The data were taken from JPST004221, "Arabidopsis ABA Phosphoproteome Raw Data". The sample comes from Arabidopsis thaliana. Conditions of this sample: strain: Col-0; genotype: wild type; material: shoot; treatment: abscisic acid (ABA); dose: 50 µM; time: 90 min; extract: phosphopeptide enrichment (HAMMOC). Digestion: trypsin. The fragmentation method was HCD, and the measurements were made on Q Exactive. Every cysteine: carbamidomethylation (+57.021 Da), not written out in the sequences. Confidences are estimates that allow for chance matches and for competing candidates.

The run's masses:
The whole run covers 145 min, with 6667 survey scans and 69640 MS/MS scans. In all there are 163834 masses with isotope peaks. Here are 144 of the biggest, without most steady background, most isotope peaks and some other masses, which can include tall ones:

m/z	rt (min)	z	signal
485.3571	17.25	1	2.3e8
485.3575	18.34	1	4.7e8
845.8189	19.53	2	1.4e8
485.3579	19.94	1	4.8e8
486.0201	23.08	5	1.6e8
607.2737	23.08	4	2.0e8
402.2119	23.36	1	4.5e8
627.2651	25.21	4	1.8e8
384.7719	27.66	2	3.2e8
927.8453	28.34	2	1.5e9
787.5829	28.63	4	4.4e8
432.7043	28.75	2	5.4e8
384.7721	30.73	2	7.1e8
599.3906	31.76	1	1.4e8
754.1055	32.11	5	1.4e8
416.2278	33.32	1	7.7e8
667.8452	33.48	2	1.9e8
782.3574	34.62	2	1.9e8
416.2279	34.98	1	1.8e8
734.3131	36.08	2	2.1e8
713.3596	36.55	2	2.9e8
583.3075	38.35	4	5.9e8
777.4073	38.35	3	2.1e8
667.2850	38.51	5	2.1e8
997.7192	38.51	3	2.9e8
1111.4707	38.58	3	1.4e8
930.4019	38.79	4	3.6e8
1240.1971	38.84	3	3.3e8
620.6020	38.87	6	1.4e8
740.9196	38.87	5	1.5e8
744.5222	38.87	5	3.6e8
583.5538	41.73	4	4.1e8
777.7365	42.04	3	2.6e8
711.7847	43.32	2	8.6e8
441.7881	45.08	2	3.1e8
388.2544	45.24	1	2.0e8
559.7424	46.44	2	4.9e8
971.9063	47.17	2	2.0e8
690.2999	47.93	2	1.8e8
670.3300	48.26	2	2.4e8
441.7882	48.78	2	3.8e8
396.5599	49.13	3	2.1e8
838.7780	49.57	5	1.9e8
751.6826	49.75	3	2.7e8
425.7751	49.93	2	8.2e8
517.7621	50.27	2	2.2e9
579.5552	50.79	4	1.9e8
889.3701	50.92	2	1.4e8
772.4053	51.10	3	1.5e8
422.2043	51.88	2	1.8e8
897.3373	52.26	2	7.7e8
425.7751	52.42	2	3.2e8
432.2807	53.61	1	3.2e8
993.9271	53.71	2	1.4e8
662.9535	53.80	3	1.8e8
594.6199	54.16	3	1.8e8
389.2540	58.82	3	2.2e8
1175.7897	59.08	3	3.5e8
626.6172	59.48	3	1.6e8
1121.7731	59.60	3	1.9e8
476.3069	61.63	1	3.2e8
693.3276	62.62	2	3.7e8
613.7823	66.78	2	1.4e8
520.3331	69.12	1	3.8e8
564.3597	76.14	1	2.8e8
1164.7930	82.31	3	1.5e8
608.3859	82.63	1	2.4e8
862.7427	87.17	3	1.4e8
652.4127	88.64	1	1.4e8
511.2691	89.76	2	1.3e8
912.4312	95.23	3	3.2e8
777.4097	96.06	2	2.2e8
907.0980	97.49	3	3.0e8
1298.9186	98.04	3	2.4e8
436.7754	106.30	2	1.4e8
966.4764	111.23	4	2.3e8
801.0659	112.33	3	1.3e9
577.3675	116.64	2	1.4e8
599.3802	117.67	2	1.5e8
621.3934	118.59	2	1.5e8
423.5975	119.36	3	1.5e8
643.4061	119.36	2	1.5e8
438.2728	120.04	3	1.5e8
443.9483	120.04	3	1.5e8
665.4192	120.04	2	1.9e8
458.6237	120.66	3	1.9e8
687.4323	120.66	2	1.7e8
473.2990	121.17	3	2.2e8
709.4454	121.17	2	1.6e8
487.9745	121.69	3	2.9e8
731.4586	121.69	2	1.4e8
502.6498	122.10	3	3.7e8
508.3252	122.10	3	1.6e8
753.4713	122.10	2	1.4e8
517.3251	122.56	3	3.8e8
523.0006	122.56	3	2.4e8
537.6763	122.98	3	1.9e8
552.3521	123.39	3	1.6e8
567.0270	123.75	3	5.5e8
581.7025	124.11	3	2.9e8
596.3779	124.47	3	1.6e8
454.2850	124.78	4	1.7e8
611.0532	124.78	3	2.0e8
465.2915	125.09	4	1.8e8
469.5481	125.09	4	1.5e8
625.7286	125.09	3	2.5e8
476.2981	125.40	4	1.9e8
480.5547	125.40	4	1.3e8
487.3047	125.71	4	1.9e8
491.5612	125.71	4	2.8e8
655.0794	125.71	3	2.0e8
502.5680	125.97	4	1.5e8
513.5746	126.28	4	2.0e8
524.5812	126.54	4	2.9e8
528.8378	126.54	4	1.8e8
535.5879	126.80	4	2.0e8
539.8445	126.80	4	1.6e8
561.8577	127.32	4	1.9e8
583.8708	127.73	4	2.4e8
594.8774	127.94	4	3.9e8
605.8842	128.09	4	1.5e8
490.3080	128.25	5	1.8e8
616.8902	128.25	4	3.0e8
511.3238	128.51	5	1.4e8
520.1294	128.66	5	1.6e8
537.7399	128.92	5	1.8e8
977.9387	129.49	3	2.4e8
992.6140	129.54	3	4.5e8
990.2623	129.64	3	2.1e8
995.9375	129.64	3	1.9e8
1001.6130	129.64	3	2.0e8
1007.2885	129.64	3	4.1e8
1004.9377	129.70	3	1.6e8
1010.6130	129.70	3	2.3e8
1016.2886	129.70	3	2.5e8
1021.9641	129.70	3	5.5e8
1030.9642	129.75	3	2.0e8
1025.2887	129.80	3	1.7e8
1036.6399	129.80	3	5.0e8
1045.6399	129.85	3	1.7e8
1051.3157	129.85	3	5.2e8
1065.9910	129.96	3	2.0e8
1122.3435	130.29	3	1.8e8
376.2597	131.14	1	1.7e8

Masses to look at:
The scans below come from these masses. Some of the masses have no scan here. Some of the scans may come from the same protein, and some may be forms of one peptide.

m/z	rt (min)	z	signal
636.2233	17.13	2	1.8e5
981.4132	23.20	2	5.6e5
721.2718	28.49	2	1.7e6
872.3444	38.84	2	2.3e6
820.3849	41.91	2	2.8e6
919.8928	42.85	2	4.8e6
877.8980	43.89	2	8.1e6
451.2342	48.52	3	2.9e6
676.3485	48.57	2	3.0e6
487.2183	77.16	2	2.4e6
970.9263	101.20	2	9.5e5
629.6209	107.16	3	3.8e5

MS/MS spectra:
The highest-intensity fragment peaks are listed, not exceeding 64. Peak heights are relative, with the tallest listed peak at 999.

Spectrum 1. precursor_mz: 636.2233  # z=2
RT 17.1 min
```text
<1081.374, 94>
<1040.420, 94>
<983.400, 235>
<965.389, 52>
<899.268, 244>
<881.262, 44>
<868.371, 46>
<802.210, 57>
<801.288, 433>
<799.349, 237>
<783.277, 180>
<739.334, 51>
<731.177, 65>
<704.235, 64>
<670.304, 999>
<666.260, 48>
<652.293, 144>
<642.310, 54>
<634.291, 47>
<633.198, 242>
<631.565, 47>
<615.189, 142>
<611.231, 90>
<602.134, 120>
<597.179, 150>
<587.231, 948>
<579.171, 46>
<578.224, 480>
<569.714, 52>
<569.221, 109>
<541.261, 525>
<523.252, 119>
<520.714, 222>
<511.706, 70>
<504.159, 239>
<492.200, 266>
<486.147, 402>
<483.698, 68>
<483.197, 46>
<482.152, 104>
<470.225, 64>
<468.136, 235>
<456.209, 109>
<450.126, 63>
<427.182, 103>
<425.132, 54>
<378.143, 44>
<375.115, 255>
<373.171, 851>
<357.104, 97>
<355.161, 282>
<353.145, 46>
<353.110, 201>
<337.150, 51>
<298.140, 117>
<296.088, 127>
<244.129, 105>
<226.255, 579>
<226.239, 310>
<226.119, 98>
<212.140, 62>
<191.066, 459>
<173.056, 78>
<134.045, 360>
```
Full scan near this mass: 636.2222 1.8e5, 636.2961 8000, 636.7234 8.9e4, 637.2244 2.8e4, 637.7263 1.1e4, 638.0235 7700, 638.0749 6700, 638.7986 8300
Ranking:
1) KDEPAEES[Phospho]DGD [0.99]
Marked peaks: 670.30 -> b6; 587.23 -> p-H3PO4(2+); 373.17 -> b3; 541.26 -> b5; 191.07 -> y2; 801.29 -> y8-H3PO4; 134.05 -> y1; 355.16 -> b3-H2O; 492.20 -> b9-H3PO4(2+); 375.12 -> y4-H3PO4; 899.27 -> y8; 633.20 -> y6-H3PO4; 504.16 -> y5-H3PO4; 799.35 -> b7; 983.40 -> b9-H3PO4; 520.71 -> b10-H3PO4(2+); 652.29 -> b6-H2O; 602.13 -> y5; 523.25 -> b5-H2O; 298.14 -> internal-EPA; 244.13 -> b2; 427.18 -> internal-EPAE; 226.12 -> b2-H2O; 1081.37 -> b9; 1040.42 -> b10-H3PO4; 173.06 -> y2-H2O; 731.18 -> y6; 470.23 -> b4; 704.24 -> y7-H3PO4; 802.21 -> y7; 642.31 -> a6; 868.37 -> b8-H3PO4; 881.26 -> y8-H2O

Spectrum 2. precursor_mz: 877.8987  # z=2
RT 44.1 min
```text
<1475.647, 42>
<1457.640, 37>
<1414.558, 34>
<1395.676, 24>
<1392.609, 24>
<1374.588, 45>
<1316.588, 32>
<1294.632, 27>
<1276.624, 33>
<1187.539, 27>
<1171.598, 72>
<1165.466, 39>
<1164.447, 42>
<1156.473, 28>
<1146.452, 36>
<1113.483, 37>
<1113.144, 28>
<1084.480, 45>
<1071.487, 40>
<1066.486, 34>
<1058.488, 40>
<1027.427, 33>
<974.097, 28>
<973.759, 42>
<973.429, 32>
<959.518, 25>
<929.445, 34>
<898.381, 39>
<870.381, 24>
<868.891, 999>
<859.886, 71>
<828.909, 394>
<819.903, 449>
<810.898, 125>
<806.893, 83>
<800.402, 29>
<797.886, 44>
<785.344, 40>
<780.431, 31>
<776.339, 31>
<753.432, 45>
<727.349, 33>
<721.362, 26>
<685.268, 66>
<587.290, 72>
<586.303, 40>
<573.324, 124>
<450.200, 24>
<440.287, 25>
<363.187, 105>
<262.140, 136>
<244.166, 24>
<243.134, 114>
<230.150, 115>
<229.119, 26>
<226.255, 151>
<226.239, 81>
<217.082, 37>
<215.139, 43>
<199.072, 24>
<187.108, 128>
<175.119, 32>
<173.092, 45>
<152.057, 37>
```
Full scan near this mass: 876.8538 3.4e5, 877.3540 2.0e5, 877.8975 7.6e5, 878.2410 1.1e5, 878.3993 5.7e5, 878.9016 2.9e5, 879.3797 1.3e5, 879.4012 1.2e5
Ranking:
1) ESVT[Phospho]SPDRETPLTKD [0.50]
2) ESVTS[Phospho]PDRETPLTKD [0.35]
3) other [0.15]
Marked peaks for the first candidate: 868.89 -> p-H2O(2+); 828.91 -> p-H3PO4(2+); 262.14 -> y2; 187.11 -> internal-SV; 573.32 -> y5; 230.15 -> internal-TK; 363.19 -> y3; 1171.60 -> y10; 1374.59 -> b12-H2O; 215.14 -> internal-LT; 1475.65 -> b13-H2O; 586.30 -> y10(2+); 217.08 -> b2; 1294.63 -> b12-H3PO4; 440.29 -> internal-PLTK; 959.52 -> y8; 1392.61 -> b12; 199.07 -> b2-H2O; 1395.68 -> b13-H3PO4

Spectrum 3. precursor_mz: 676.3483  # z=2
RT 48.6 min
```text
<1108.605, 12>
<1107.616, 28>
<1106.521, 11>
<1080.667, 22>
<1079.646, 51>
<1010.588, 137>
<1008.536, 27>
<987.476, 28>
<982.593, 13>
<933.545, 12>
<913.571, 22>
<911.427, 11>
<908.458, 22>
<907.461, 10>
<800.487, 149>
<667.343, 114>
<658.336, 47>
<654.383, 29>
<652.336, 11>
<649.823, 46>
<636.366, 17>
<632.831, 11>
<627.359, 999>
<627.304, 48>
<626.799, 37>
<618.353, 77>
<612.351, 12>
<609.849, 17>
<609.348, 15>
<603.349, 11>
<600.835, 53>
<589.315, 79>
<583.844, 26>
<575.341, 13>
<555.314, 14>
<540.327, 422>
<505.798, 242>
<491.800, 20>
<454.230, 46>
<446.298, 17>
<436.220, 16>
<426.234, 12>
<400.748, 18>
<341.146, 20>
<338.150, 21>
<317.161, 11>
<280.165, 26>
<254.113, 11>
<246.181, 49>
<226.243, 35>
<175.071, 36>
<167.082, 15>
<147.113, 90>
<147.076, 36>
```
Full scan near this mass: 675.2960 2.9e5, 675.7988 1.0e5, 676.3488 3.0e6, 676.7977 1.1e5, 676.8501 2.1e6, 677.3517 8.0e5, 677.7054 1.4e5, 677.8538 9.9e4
Ranking:
1) SSPS[Phospho]LPKETVVK [0.99]
Marked peaks: 627.36 -> p-H3PO4(2+); 540.33 -> y10-H3PO4(2+); 800.49 -> y7; 667.34 -> p-H2O(2+); 147.11 -> y1; 589.32 -> y10(2+); 1079.65 -> y10-H3PO4; 246.18 -> y2; 454.23 -> b5-H3PO4; 175.07 -> b2; 147.08 -> a2; 654.38 -> internal-PKETVV; 1008.54 -> b10-H3PO4; 583.84 -> y11-H3PO4(2+); 913.57 -> y8; 491.80 -> y9-H3PO4(2+); 341.15 -> b4-H3PO4; 400.75 -> y7(2+); 446.30 -> y4; 555.31 -> internal-PKETV; 575.34 -> y5; 982.59 -> y9-H3PO4; 254.11 -> b3-H2O; 632.83 -> y11(2+); 1106.52 -> b10

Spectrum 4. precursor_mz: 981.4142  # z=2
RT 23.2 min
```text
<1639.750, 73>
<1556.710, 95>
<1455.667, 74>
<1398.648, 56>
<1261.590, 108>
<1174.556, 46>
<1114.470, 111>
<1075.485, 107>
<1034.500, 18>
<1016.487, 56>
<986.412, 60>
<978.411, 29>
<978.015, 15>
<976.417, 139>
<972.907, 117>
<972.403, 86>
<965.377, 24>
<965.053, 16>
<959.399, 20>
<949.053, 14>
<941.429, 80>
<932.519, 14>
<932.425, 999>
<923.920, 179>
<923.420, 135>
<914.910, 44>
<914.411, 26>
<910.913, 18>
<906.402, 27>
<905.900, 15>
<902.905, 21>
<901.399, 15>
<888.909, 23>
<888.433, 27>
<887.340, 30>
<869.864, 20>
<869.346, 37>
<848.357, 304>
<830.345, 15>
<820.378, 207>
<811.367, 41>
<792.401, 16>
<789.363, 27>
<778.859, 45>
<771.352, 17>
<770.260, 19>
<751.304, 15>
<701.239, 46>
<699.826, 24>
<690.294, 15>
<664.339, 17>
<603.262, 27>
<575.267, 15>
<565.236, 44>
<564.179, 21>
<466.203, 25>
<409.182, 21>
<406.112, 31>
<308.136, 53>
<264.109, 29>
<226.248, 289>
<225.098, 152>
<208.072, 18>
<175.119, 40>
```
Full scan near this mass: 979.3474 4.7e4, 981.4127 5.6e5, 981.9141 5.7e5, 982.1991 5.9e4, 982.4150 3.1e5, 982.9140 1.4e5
Ranking:
1) SHT[Phospho]TGHSVVQPGECTER [0.99]
Marked peaks: 932.43 -> p-H3PO4(2+); 848.36 -> y7; 820.38 -> y15-H3PO4(2+); 225.10 -> b2; 976.42 -> y8; 972.91 -> p-NH3(2+); 1114.47 -> b10; 1261.59 -> y11; 1075.49 -> y9; 1556.71 -> y14; 972.40 -> p-H2O(2+); 1455.67 -> y13; 1639.75 -> y15-H3PO4; 986.41 -> b9; 1398.65 -> y12; 1016.49 -> b10-H3PO4; 308.14 -> b3-H3PO4; 1174.56 -> y10; 701.24 -> b6; 778.86 -> y14(2+); 565.24 -> y4; 175.12 -> y1; 406.11 -> b3; 887.34 -> b8; 789.36 -> b8-H3PO4; 603.26 -> b6-H3PO4; 888.43 -> b9-H3PO4; 466.20 -> b5-H3PO4; 699.83 -> y12(2+); 888.91 -> y16-H3PO4(2+); 564.18 -> b5; 409.18 -> b4-H3PO4; 959.40 -> y8-NH3; 770.26 -> b7-H2O; 830.35 -> y7-H2O; 751.30 -> y6; 690.29 -> b7-H3PO4

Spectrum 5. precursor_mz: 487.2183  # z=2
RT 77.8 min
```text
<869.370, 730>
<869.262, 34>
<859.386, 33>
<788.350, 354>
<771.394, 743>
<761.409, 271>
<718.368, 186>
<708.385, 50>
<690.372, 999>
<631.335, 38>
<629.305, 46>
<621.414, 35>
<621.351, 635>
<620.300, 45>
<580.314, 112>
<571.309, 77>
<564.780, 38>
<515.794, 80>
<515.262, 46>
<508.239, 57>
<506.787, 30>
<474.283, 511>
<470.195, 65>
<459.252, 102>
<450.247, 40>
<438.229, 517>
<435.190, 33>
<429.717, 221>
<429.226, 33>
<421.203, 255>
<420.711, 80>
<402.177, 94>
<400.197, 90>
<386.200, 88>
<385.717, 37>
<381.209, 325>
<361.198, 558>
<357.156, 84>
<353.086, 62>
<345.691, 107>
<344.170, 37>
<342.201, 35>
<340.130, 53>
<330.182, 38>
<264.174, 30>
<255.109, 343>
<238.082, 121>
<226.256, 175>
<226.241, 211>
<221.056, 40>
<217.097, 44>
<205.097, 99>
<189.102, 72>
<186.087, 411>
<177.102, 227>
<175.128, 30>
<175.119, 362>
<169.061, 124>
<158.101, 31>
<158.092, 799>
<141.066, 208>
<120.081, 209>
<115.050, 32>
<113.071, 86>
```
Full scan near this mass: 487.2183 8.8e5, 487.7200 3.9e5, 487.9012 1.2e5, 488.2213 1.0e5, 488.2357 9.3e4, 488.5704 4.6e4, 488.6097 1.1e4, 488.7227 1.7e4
Ranking:
1) NAS[Phospho]FLWR [0.99]
Marked peaks: 690.37 -> y5-H3PO4; 158.09 -> a2; 621.35 -> y4; 361.20 -> y2; 438.23 -> p-H3PO4(2+); 474.28 -> y3; 186.09 -> b2; 175.12 -> y1; 788.35 -> y5; 255.11 -> b3-H3PO4; 381.21 -> y6-H3PO4(2+); 761.41 -> y6-H3PO4; 120.08 -> F immonium; 169.06 -> b2-NH3; 345.69 -> y5-H3PO4(2+); 402.18 -> b4-H3PO4; 353.09 -> b3; 515.26 -> b5-H3PO4; 344.17 -> y2-NH3; 859.39 -> y6

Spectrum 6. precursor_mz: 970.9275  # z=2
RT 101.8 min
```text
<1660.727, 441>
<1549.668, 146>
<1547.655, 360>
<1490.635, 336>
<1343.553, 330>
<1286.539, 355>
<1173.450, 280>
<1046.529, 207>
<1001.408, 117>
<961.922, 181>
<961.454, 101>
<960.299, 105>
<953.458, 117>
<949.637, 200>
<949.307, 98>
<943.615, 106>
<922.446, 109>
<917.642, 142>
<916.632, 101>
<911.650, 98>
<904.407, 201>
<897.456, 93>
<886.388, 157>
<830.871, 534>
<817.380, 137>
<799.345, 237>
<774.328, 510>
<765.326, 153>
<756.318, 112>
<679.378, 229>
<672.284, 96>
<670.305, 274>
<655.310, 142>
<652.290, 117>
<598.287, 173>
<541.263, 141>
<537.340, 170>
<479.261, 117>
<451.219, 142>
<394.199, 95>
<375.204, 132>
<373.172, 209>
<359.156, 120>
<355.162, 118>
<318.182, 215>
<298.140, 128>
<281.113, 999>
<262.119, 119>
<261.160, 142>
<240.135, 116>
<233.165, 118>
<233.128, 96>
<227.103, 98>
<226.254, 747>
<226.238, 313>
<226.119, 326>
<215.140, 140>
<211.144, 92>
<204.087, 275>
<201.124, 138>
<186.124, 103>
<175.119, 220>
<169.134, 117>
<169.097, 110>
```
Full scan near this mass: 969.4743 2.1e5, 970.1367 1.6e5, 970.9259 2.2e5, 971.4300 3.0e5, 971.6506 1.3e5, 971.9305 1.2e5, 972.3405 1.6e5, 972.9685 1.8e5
Against scan 1, this peptide measures about 669.41 Da heavier. The peaks in common include that scan's b3, b5, b6 and b7.
Ranking:
1) KDEPAEESDGDLGFGLFD [0.99]
Marked peaks: 281.11 -> y2; 830.87 -> b16(2+); 774.33 -> b15(2+); 1660.73 -> b16; 1547.66 -> b15; 1286.54 -> b12; 1490.64 -> b14; 1343.55 -> b13; 226.12 -> b2-H2O; 1173.45 -> b11; 670.31 -> b6; 799.35 -> b7; 318.18 -> internal-LGF; 373.17 -> b3; 904.41 -> b17(2+); 961.92 -> p-H2O(2+); 598.29 -> y5; 886.39 -> b8; 765.33 -> b15-H2O(2+); 655.31 -> y6; 261.16 -> internal-LF; 451.22 -> y4; 541.26 -> b5; 375.20 -> internal-LGFG; 298.14 -> internal-EPA; 262.12 -> internal-GFG; 233.17 -> internal-LF-CO; 355.16 -> b3-H2O; 1001.41 -> b9; 652.29 -> b6-H2O; 169.10 -> internal-PA; 227.10 -> b2-NH3; 672.28 -> b13(2+); 394.20 -> y3

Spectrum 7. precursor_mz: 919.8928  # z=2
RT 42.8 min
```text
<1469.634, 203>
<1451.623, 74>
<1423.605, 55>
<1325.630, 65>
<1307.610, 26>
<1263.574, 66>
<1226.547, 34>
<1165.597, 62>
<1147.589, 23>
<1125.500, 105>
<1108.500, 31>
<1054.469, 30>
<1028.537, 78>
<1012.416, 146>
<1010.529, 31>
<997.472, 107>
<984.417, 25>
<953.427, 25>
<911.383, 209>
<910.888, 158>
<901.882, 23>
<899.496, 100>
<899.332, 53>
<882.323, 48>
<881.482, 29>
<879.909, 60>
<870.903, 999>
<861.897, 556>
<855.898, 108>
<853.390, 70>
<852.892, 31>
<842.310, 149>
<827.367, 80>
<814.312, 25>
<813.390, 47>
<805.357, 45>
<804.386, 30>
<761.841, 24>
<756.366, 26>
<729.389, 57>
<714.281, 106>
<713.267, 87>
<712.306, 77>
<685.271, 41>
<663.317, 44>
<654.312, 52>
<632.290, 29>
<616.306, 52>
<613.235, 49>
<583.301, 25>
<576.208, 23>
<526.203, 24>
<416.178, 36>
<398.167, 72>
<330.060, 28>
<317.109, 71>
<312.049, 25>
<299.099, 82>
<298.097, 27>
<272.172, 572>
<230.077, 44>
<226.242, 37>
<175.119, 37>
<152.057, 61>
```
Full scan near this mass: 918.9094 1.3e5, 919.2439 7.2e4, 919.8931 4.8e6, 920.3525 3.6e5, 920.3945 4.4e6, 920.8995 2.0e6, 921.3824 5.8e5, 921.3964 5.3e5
Ranking:
1) DNSVCHEGIITSSS[Phospho]PR [0.95]
Marked peaks: 870.90 -> p-H3PO4(2+); 272.17 -> y2; 911.38 -> p-NH3(2+); 1469.63 -> b14-H3PO4; 910.89 -> p-H2O(2+); 842.31 -> b7; 1012.42 -> b9; 997.47 -> y9; 714.28 -> y6; 1125.50 -> b10; 899.50 -> y9-H3PO4; 713.27 -> b6; 299.10 -> b3-H2O; 827.37 -> y7; 1028.54 -> y10-H3PO4; 712.31 -> y12(2+); 398.17 -> b4-H2O; 317.11 -> b3; 1263.57 -> y11; 1325.63 -> y12-H3PO4; 1165.60 -> y11-H3PO4; 729.39 -> y7-H3PO4; 1423.61 -> y12; 899.33 -> b8; 616.31 -> y6-H3PO4; 613.24 -> y5; 813.39 -> y15-H3PO4(2+); 805.36 -> y14(2+); 663.32 -> y12-H3PO4(2+); 230.08 -> b2; 685.27 -> a6; 175.12 -> y1; 416.18 -> b4; 1226.55 -> b11; 1108.50 -> y10-H2O; 632.29 -> y11(2+); 298.10 -> internal-CH; 756.37 -> y14-H3PO4(2+); 984.42 -> a9; 814.31 -> a7; 583.30 -> y11-H3PO4(2+); 526.20 -> y4; 761.84 -> y13(2+); 576.21 -> b5

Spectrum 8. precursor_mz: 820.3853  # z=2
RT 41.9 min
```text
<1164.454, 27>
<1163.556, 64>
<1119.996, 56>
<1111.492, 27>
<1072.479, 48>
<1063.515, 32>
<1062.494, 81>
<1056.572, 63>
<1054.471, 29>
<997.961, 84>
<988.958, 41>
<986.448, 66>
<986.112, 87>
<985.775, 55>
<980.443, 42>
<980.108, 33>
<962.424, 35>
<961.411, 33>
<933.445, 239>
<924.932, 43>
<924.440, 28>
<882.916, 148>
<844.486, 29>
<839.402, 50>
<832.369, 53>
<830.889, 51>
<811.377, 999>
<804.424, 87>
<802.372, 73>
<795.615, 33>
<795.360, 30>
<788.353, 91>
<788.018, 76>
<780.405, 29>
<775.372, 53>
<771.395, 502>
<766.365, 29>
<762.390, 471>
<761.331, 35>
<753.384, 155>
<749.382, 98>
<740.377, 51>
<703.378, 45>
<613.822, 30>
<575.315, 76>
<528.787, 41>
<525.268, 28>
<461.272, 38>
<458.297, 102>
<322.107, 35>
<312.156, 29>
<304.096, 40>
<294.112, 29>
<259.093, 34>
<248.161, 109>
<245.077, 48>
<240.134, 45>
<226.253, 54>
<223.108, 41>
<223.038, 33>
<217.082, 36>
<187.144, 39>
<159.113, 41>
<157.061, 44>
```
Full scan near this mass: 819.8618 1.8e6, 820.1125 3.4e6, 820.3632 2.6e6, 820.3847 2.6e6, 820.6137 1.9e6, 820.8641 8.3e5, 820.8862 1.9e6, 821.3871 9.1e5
Ranking:
1) ESVT[Phospho]SPDRETPLTK [0.50]
2) ESVTS[Phospho]PDRETPLTK [0.40]
Marked peaks for the first candidate: 811.38 -> p-H2O(2+); 771.40 -> p-H3PO4(2+); 248.16 -> y2; 458.30 -> y4; 1056.57 -> y9; 528.79 -> y9(2+); 217.08 -> b2; 613.82 -> y11-H3PO4(2+); 844.49 -> y7; 1164.45 -> b10-H2O

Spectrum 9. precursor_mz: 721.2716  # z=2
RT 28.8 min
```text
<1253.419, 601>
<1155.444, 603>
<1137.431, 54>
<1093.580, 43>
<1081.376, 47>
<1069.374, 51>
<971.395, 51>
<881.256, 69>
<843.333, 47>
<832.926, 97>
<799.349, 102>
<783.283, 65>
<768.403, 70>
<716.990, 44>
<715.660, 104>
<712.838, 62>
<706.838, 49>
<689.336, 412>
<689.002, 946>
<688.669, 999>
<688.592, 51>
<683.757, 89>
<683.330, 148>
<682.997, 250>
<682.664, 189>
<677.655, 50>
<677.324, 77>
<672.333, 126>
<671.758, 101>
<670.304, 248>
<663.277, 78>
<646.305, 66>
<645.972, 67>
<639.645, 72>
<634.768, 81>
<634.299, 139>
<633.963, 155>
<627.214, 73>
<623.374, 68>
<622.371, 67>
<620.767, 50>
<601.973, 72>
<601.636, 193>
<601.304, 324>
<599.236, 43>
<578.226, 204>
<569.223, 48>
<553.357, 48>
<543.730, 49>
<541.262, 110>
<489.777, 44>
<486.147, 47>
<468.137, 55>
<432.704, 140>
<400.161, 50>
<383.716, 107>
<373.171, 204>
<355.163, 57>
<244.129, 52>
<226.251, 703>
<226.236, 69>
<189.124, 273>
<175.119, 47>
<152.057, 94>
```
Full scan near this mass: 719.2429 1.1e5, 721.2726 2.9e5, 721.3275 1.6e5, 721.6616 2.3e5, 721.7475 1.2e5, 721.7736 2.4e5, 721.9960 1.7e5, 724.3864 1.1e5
Relative to scan 1, this peptide measures about 170.10 Da heavier. The peaks in common include scan 1's b2, b3, b5, b6, b7 and b9. Moved by the same mass: that scan's y8 to 1069.37 (y10 here).
Ranking:
1) KDEPAEES[Phospho]DGDLG [0.99]
Marked peaks: 1155.44 -> b11-H3PO4; 1253.42 -> b11; 189.12 -> y2; 670.30 -> b6; 373.17 -> b3; 578.23 -> b11-H3PO4(2+); 541.26 -> b5; 799.35 -> b7; 683.76 -> b12(2+); 634.77 -> b12-H3PO4(2+); 627.21 -> b11(2+); 355.16 -> b3-H2O; 244.13 -> b2; 1069.37 -> y10; 971.40 -> y10-H3PO4; 1081.38 -> b9

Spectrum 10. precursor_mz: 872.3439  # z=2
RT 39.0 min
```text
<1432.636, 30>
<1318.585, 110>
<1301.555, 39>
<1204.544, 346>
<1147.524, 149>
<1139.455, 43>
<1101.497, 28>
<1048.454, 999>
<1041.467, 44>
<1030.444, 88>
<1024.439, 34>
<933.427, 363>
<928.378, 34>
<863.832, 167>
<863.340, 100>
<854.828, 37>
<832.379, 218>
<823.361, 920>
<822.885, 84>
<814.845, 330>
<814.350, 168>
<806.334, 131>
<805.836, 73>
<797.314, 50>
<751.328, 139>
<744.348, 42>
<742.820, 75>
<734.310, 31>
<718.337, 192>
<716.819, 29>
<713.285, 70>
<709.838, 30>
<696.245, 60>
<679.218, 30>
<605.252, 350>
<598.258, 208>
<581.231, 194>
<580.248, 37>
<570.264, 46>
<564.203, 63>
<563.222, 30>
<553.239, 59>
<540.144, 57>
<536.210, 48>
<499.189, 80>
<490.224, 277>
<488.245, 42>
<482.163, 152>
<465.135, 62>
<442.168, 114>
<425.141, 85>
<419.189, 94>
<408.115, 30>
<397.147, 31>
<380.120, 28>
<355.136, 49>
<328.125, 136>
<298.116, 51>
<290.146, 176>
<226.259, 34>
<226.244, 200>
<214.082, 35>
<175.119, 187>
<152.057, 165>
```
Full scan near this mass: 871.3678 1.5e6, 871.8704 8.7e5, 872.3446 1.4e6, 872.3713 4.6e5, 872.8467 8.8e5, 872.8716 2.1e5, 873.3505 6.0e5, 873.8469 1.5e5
Ranking:
1) SGS[Phospho]NNGVDTNLDAEDR [0.90]
2) S[Phospho]GSNNGVDTNLDAEDR [0.10]
Marked peaks for the first candidate: 1048.45 -> y9; 823.36 -> p-H3PO4(2+); 933.43 -> y8; 605.25 -> y5; 1204.54 -> y11; 490.22 -> y4; 832.38 -> y7; 598.26 -> b7-H3PO4; 718.34 -> y6; 175.12 -> y1; 290.15 -> y2; 863.83 -> p-NH3(2+); 1147.52 -> y10; 751.33 -> y14-H3PO4(2+); 328.13 -> b4-H3PO4; 442.17 -> b5-H3PO4; 1318.59 -> y12; 863.34 -> p-H2O(2+); 419.19 -> y3; 1030.44 -> y9-H2O; 499.19 -> b6-H3PO4; 713.29 -> b8-H3PO4; 540.14 -> b5; 1041.47 -> b11-H3PO4; 1301.56 -> y12-NH3; 214.08 -> b3-H3PO4; 928.38 -> b10-H3PO4; 1432.64 -> y13; 716.82 -> y13(2+)

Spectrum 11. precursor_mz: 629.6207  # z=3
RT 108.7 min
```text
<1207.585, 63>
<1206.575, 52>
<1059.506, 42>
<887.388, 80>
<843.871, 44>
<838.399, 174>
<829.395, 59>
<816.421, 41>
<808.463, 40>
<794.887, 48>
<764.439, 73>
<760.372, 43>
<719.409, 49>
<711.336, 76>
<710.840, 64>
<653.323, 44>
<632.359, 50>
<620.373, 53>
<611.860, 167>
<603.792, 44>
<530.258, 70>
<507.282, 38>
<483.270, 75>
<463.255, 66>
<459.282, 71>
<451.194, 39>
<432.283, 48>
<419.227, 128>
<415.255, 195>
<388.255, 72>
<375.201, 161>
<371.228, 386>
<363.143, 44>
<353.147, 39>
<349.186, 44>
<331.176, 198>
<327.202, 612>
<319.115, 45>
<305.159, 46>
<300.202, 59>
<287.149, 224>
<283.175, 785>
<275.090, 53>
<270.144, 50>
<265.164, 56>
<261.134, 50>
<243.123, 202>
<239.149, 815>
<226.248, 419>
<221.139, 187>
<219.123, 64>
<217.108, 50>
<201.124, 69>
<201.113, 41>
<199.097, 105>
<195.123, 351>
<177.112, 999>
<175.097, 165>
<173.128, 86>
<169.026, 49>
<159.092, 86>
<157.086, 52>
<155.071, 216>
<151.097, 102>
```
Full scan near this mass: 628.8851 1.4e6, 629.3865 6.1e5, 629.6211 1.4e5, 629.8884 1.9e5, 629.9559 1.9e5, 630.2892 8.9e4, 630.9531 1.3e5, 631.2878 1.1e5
Ranking:
1) ISS[Phospho]VDVFENWFAQHK [0.90]
Marked peaks: 838.40 -> y14-H3PO4(2+); 159.09 -> W immonium; 173.13 -> a2; 887.39 -> y14(2+); 711.34 -> y11(2+) M+1; 483.27 -> y4; 530.26 -> y8(2+); 201.12 -> b2; 710.84 -> y11(2+); 1207.59 -> y9 M+1; 1206.58 -> y9; 270.14 -> b3-H3PO4; 794.89 -> y13-H3PO4(2+); 653.32 -> y10(2+); 603.79 -> y9(2+); 843.87 -> y13(2+); 760.37 -> y12(2+); 1059.51 -> y8; 816.42 -> y6

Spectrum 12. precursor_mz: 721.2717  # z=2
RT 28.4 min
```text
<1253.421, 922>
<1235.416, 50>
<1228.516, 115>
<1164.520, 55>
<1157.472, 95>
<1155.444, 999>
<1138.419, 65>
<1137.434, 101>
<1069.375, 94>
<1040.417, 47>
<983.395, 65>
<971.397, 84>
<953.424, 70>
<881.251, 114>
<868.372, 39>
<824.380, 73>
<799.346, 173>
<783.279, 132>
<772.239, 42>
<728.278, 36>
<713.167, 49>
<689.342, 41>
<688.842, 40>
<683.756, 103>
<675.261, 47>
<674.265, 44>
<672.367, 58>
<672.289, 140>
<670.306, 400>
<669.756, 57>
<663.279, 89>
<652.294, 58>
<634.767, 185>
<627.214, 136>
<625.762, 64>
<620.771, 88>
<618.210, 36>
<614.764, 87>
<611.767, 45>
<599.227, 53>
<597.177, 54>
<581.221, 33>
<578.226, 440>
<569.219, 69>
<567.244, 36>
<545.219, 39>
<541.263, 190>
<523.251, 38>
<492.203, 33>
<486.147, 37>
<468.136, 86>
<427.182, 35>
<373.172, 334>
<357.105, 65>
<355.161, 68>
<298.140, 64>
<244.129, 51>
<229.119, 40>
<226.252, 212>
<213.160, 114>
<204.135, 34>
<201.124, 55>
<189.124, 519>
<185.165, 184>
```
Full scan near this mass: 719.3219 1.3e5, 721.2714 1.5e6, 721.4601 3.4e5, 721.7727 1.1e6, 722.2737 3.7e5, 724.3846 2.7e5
The same precursor as scan 9 and at about the same time. Recurring here: scan 9's b5, b6, b7, b11, b11(2+), b12(2+), y2 and y10.
Ranking:
1) KDEPAEES[Phospho]DGDLG [0.99]
Marked peaks: 1155.44 -> b11-H3PO4; 1253.42 -> b11; 189.12 -> y2; 578.23 -> b11-H3PO4(2+); 670.31 -> b6; 373.17 -> b3; 541.26 -> b5; 634.77 -> b12-H3PO4(2+); 799.35 -> b7; 672.29 -> p-H3PO4(2+); 627.21 -> b11(2+); 683.76 -> b12(2+); 1069.38 -> y10; 971.40 -> y10-H3PO4; 355.16 -> b3-H2O; 983.40 -> b9-H3PO4; 298.14 -> internal-EPA; 652.29 -> b6-H2O; 201.12 -> internal-DL-CO; 244.13 -> b2; 1235.42 -> b11-H2O; 1040.42 -> b10-H3PO4; 674.27 -> y7-H3PO4; 772.24 -> y7; 229.12 -> internal-DL; 868.37 -> b8-H3PO4; 545.22 -> y6-H3PO4; 523.25 -> b5-H2O; 618.21 -> b11-H2O(2+); 427.18 -> internal-EPAE; 492.20 -> b9-H3PO4(2+)

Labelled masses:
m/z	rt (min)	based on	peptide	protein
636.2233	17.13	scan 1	KDEPAEES[Phospho]DGD	RPP1A (or a close relative)
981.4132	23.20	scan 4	SHT[Phospho]TGHSVVQPGECTER	ATL6
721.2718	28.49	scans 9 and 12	KDEPAEES[Phospho]DGDLG	RPP1A (or a close relative)
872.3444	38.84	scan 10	SGS[Phospho]NNGVDTNLDAEDR (site uncertain)	SPS2
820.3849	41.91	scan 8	ESVT[Phospho]SPDRETPLTK (site uncertain)	BZIP domain-containing protein (A0A178WMD0)
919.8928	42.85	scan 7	DNSVCHEGIITSSS[Phospho]PR	DAW1
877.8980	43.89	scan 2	ESVT[Phospho]SPDRETPLTKD (site uncertain)	BZIP domain-containing protein (A0A178WMD0)
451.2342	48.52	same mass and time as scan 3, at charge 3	SSPS[Phospho]LPKETVVK	DAW1
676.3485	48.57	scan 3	SSPS[Phospho]LPKETVVK	DAW1
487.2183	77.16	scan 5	NAS[Phospho]FLWR	ATL6
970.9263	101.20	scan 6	KDEPAEESDGDLGFGLFD	RPP1A (or a close relative)
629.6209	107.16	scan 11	ISS[Phospho]VDVFENWFAQHK	SPS2

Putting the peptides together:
- Scans 1, 6, 9 and 12: 3 peptides of Large ribosomal subunit protein P1w (RPP1A, Q8LCW9). These scans cover residues 95-112 of its 112 residues. Each could also come from a close relative.
- Scans 2 and 8: 2 peptides of BZIP domain-containing protein (At1g06070, A0A178WMD0). These scans cover residues 409-423 of its 423 residues.
- Scans 3 and 7: 2 peptides of Transducin/WD40 repeat-like superfamily protein (DAW1, F4JN30). These scans cover residues 384-395 and 830-845 of its 1050 residues.
- Scans 4 and 5: 2 peptides of E3 ubiquitin-protein ligase ATL6 (ATL6, Q8RXX9). These scans cover residues 238-254 and 355-361 of its 398 residues.
- Scans 10 and 11: 2 peptides of Probable sucrose-phosphate synthase 2 (SPS2, Q9FY54). These scans cover residues 157-171 and 713-728 of its 1047 residues.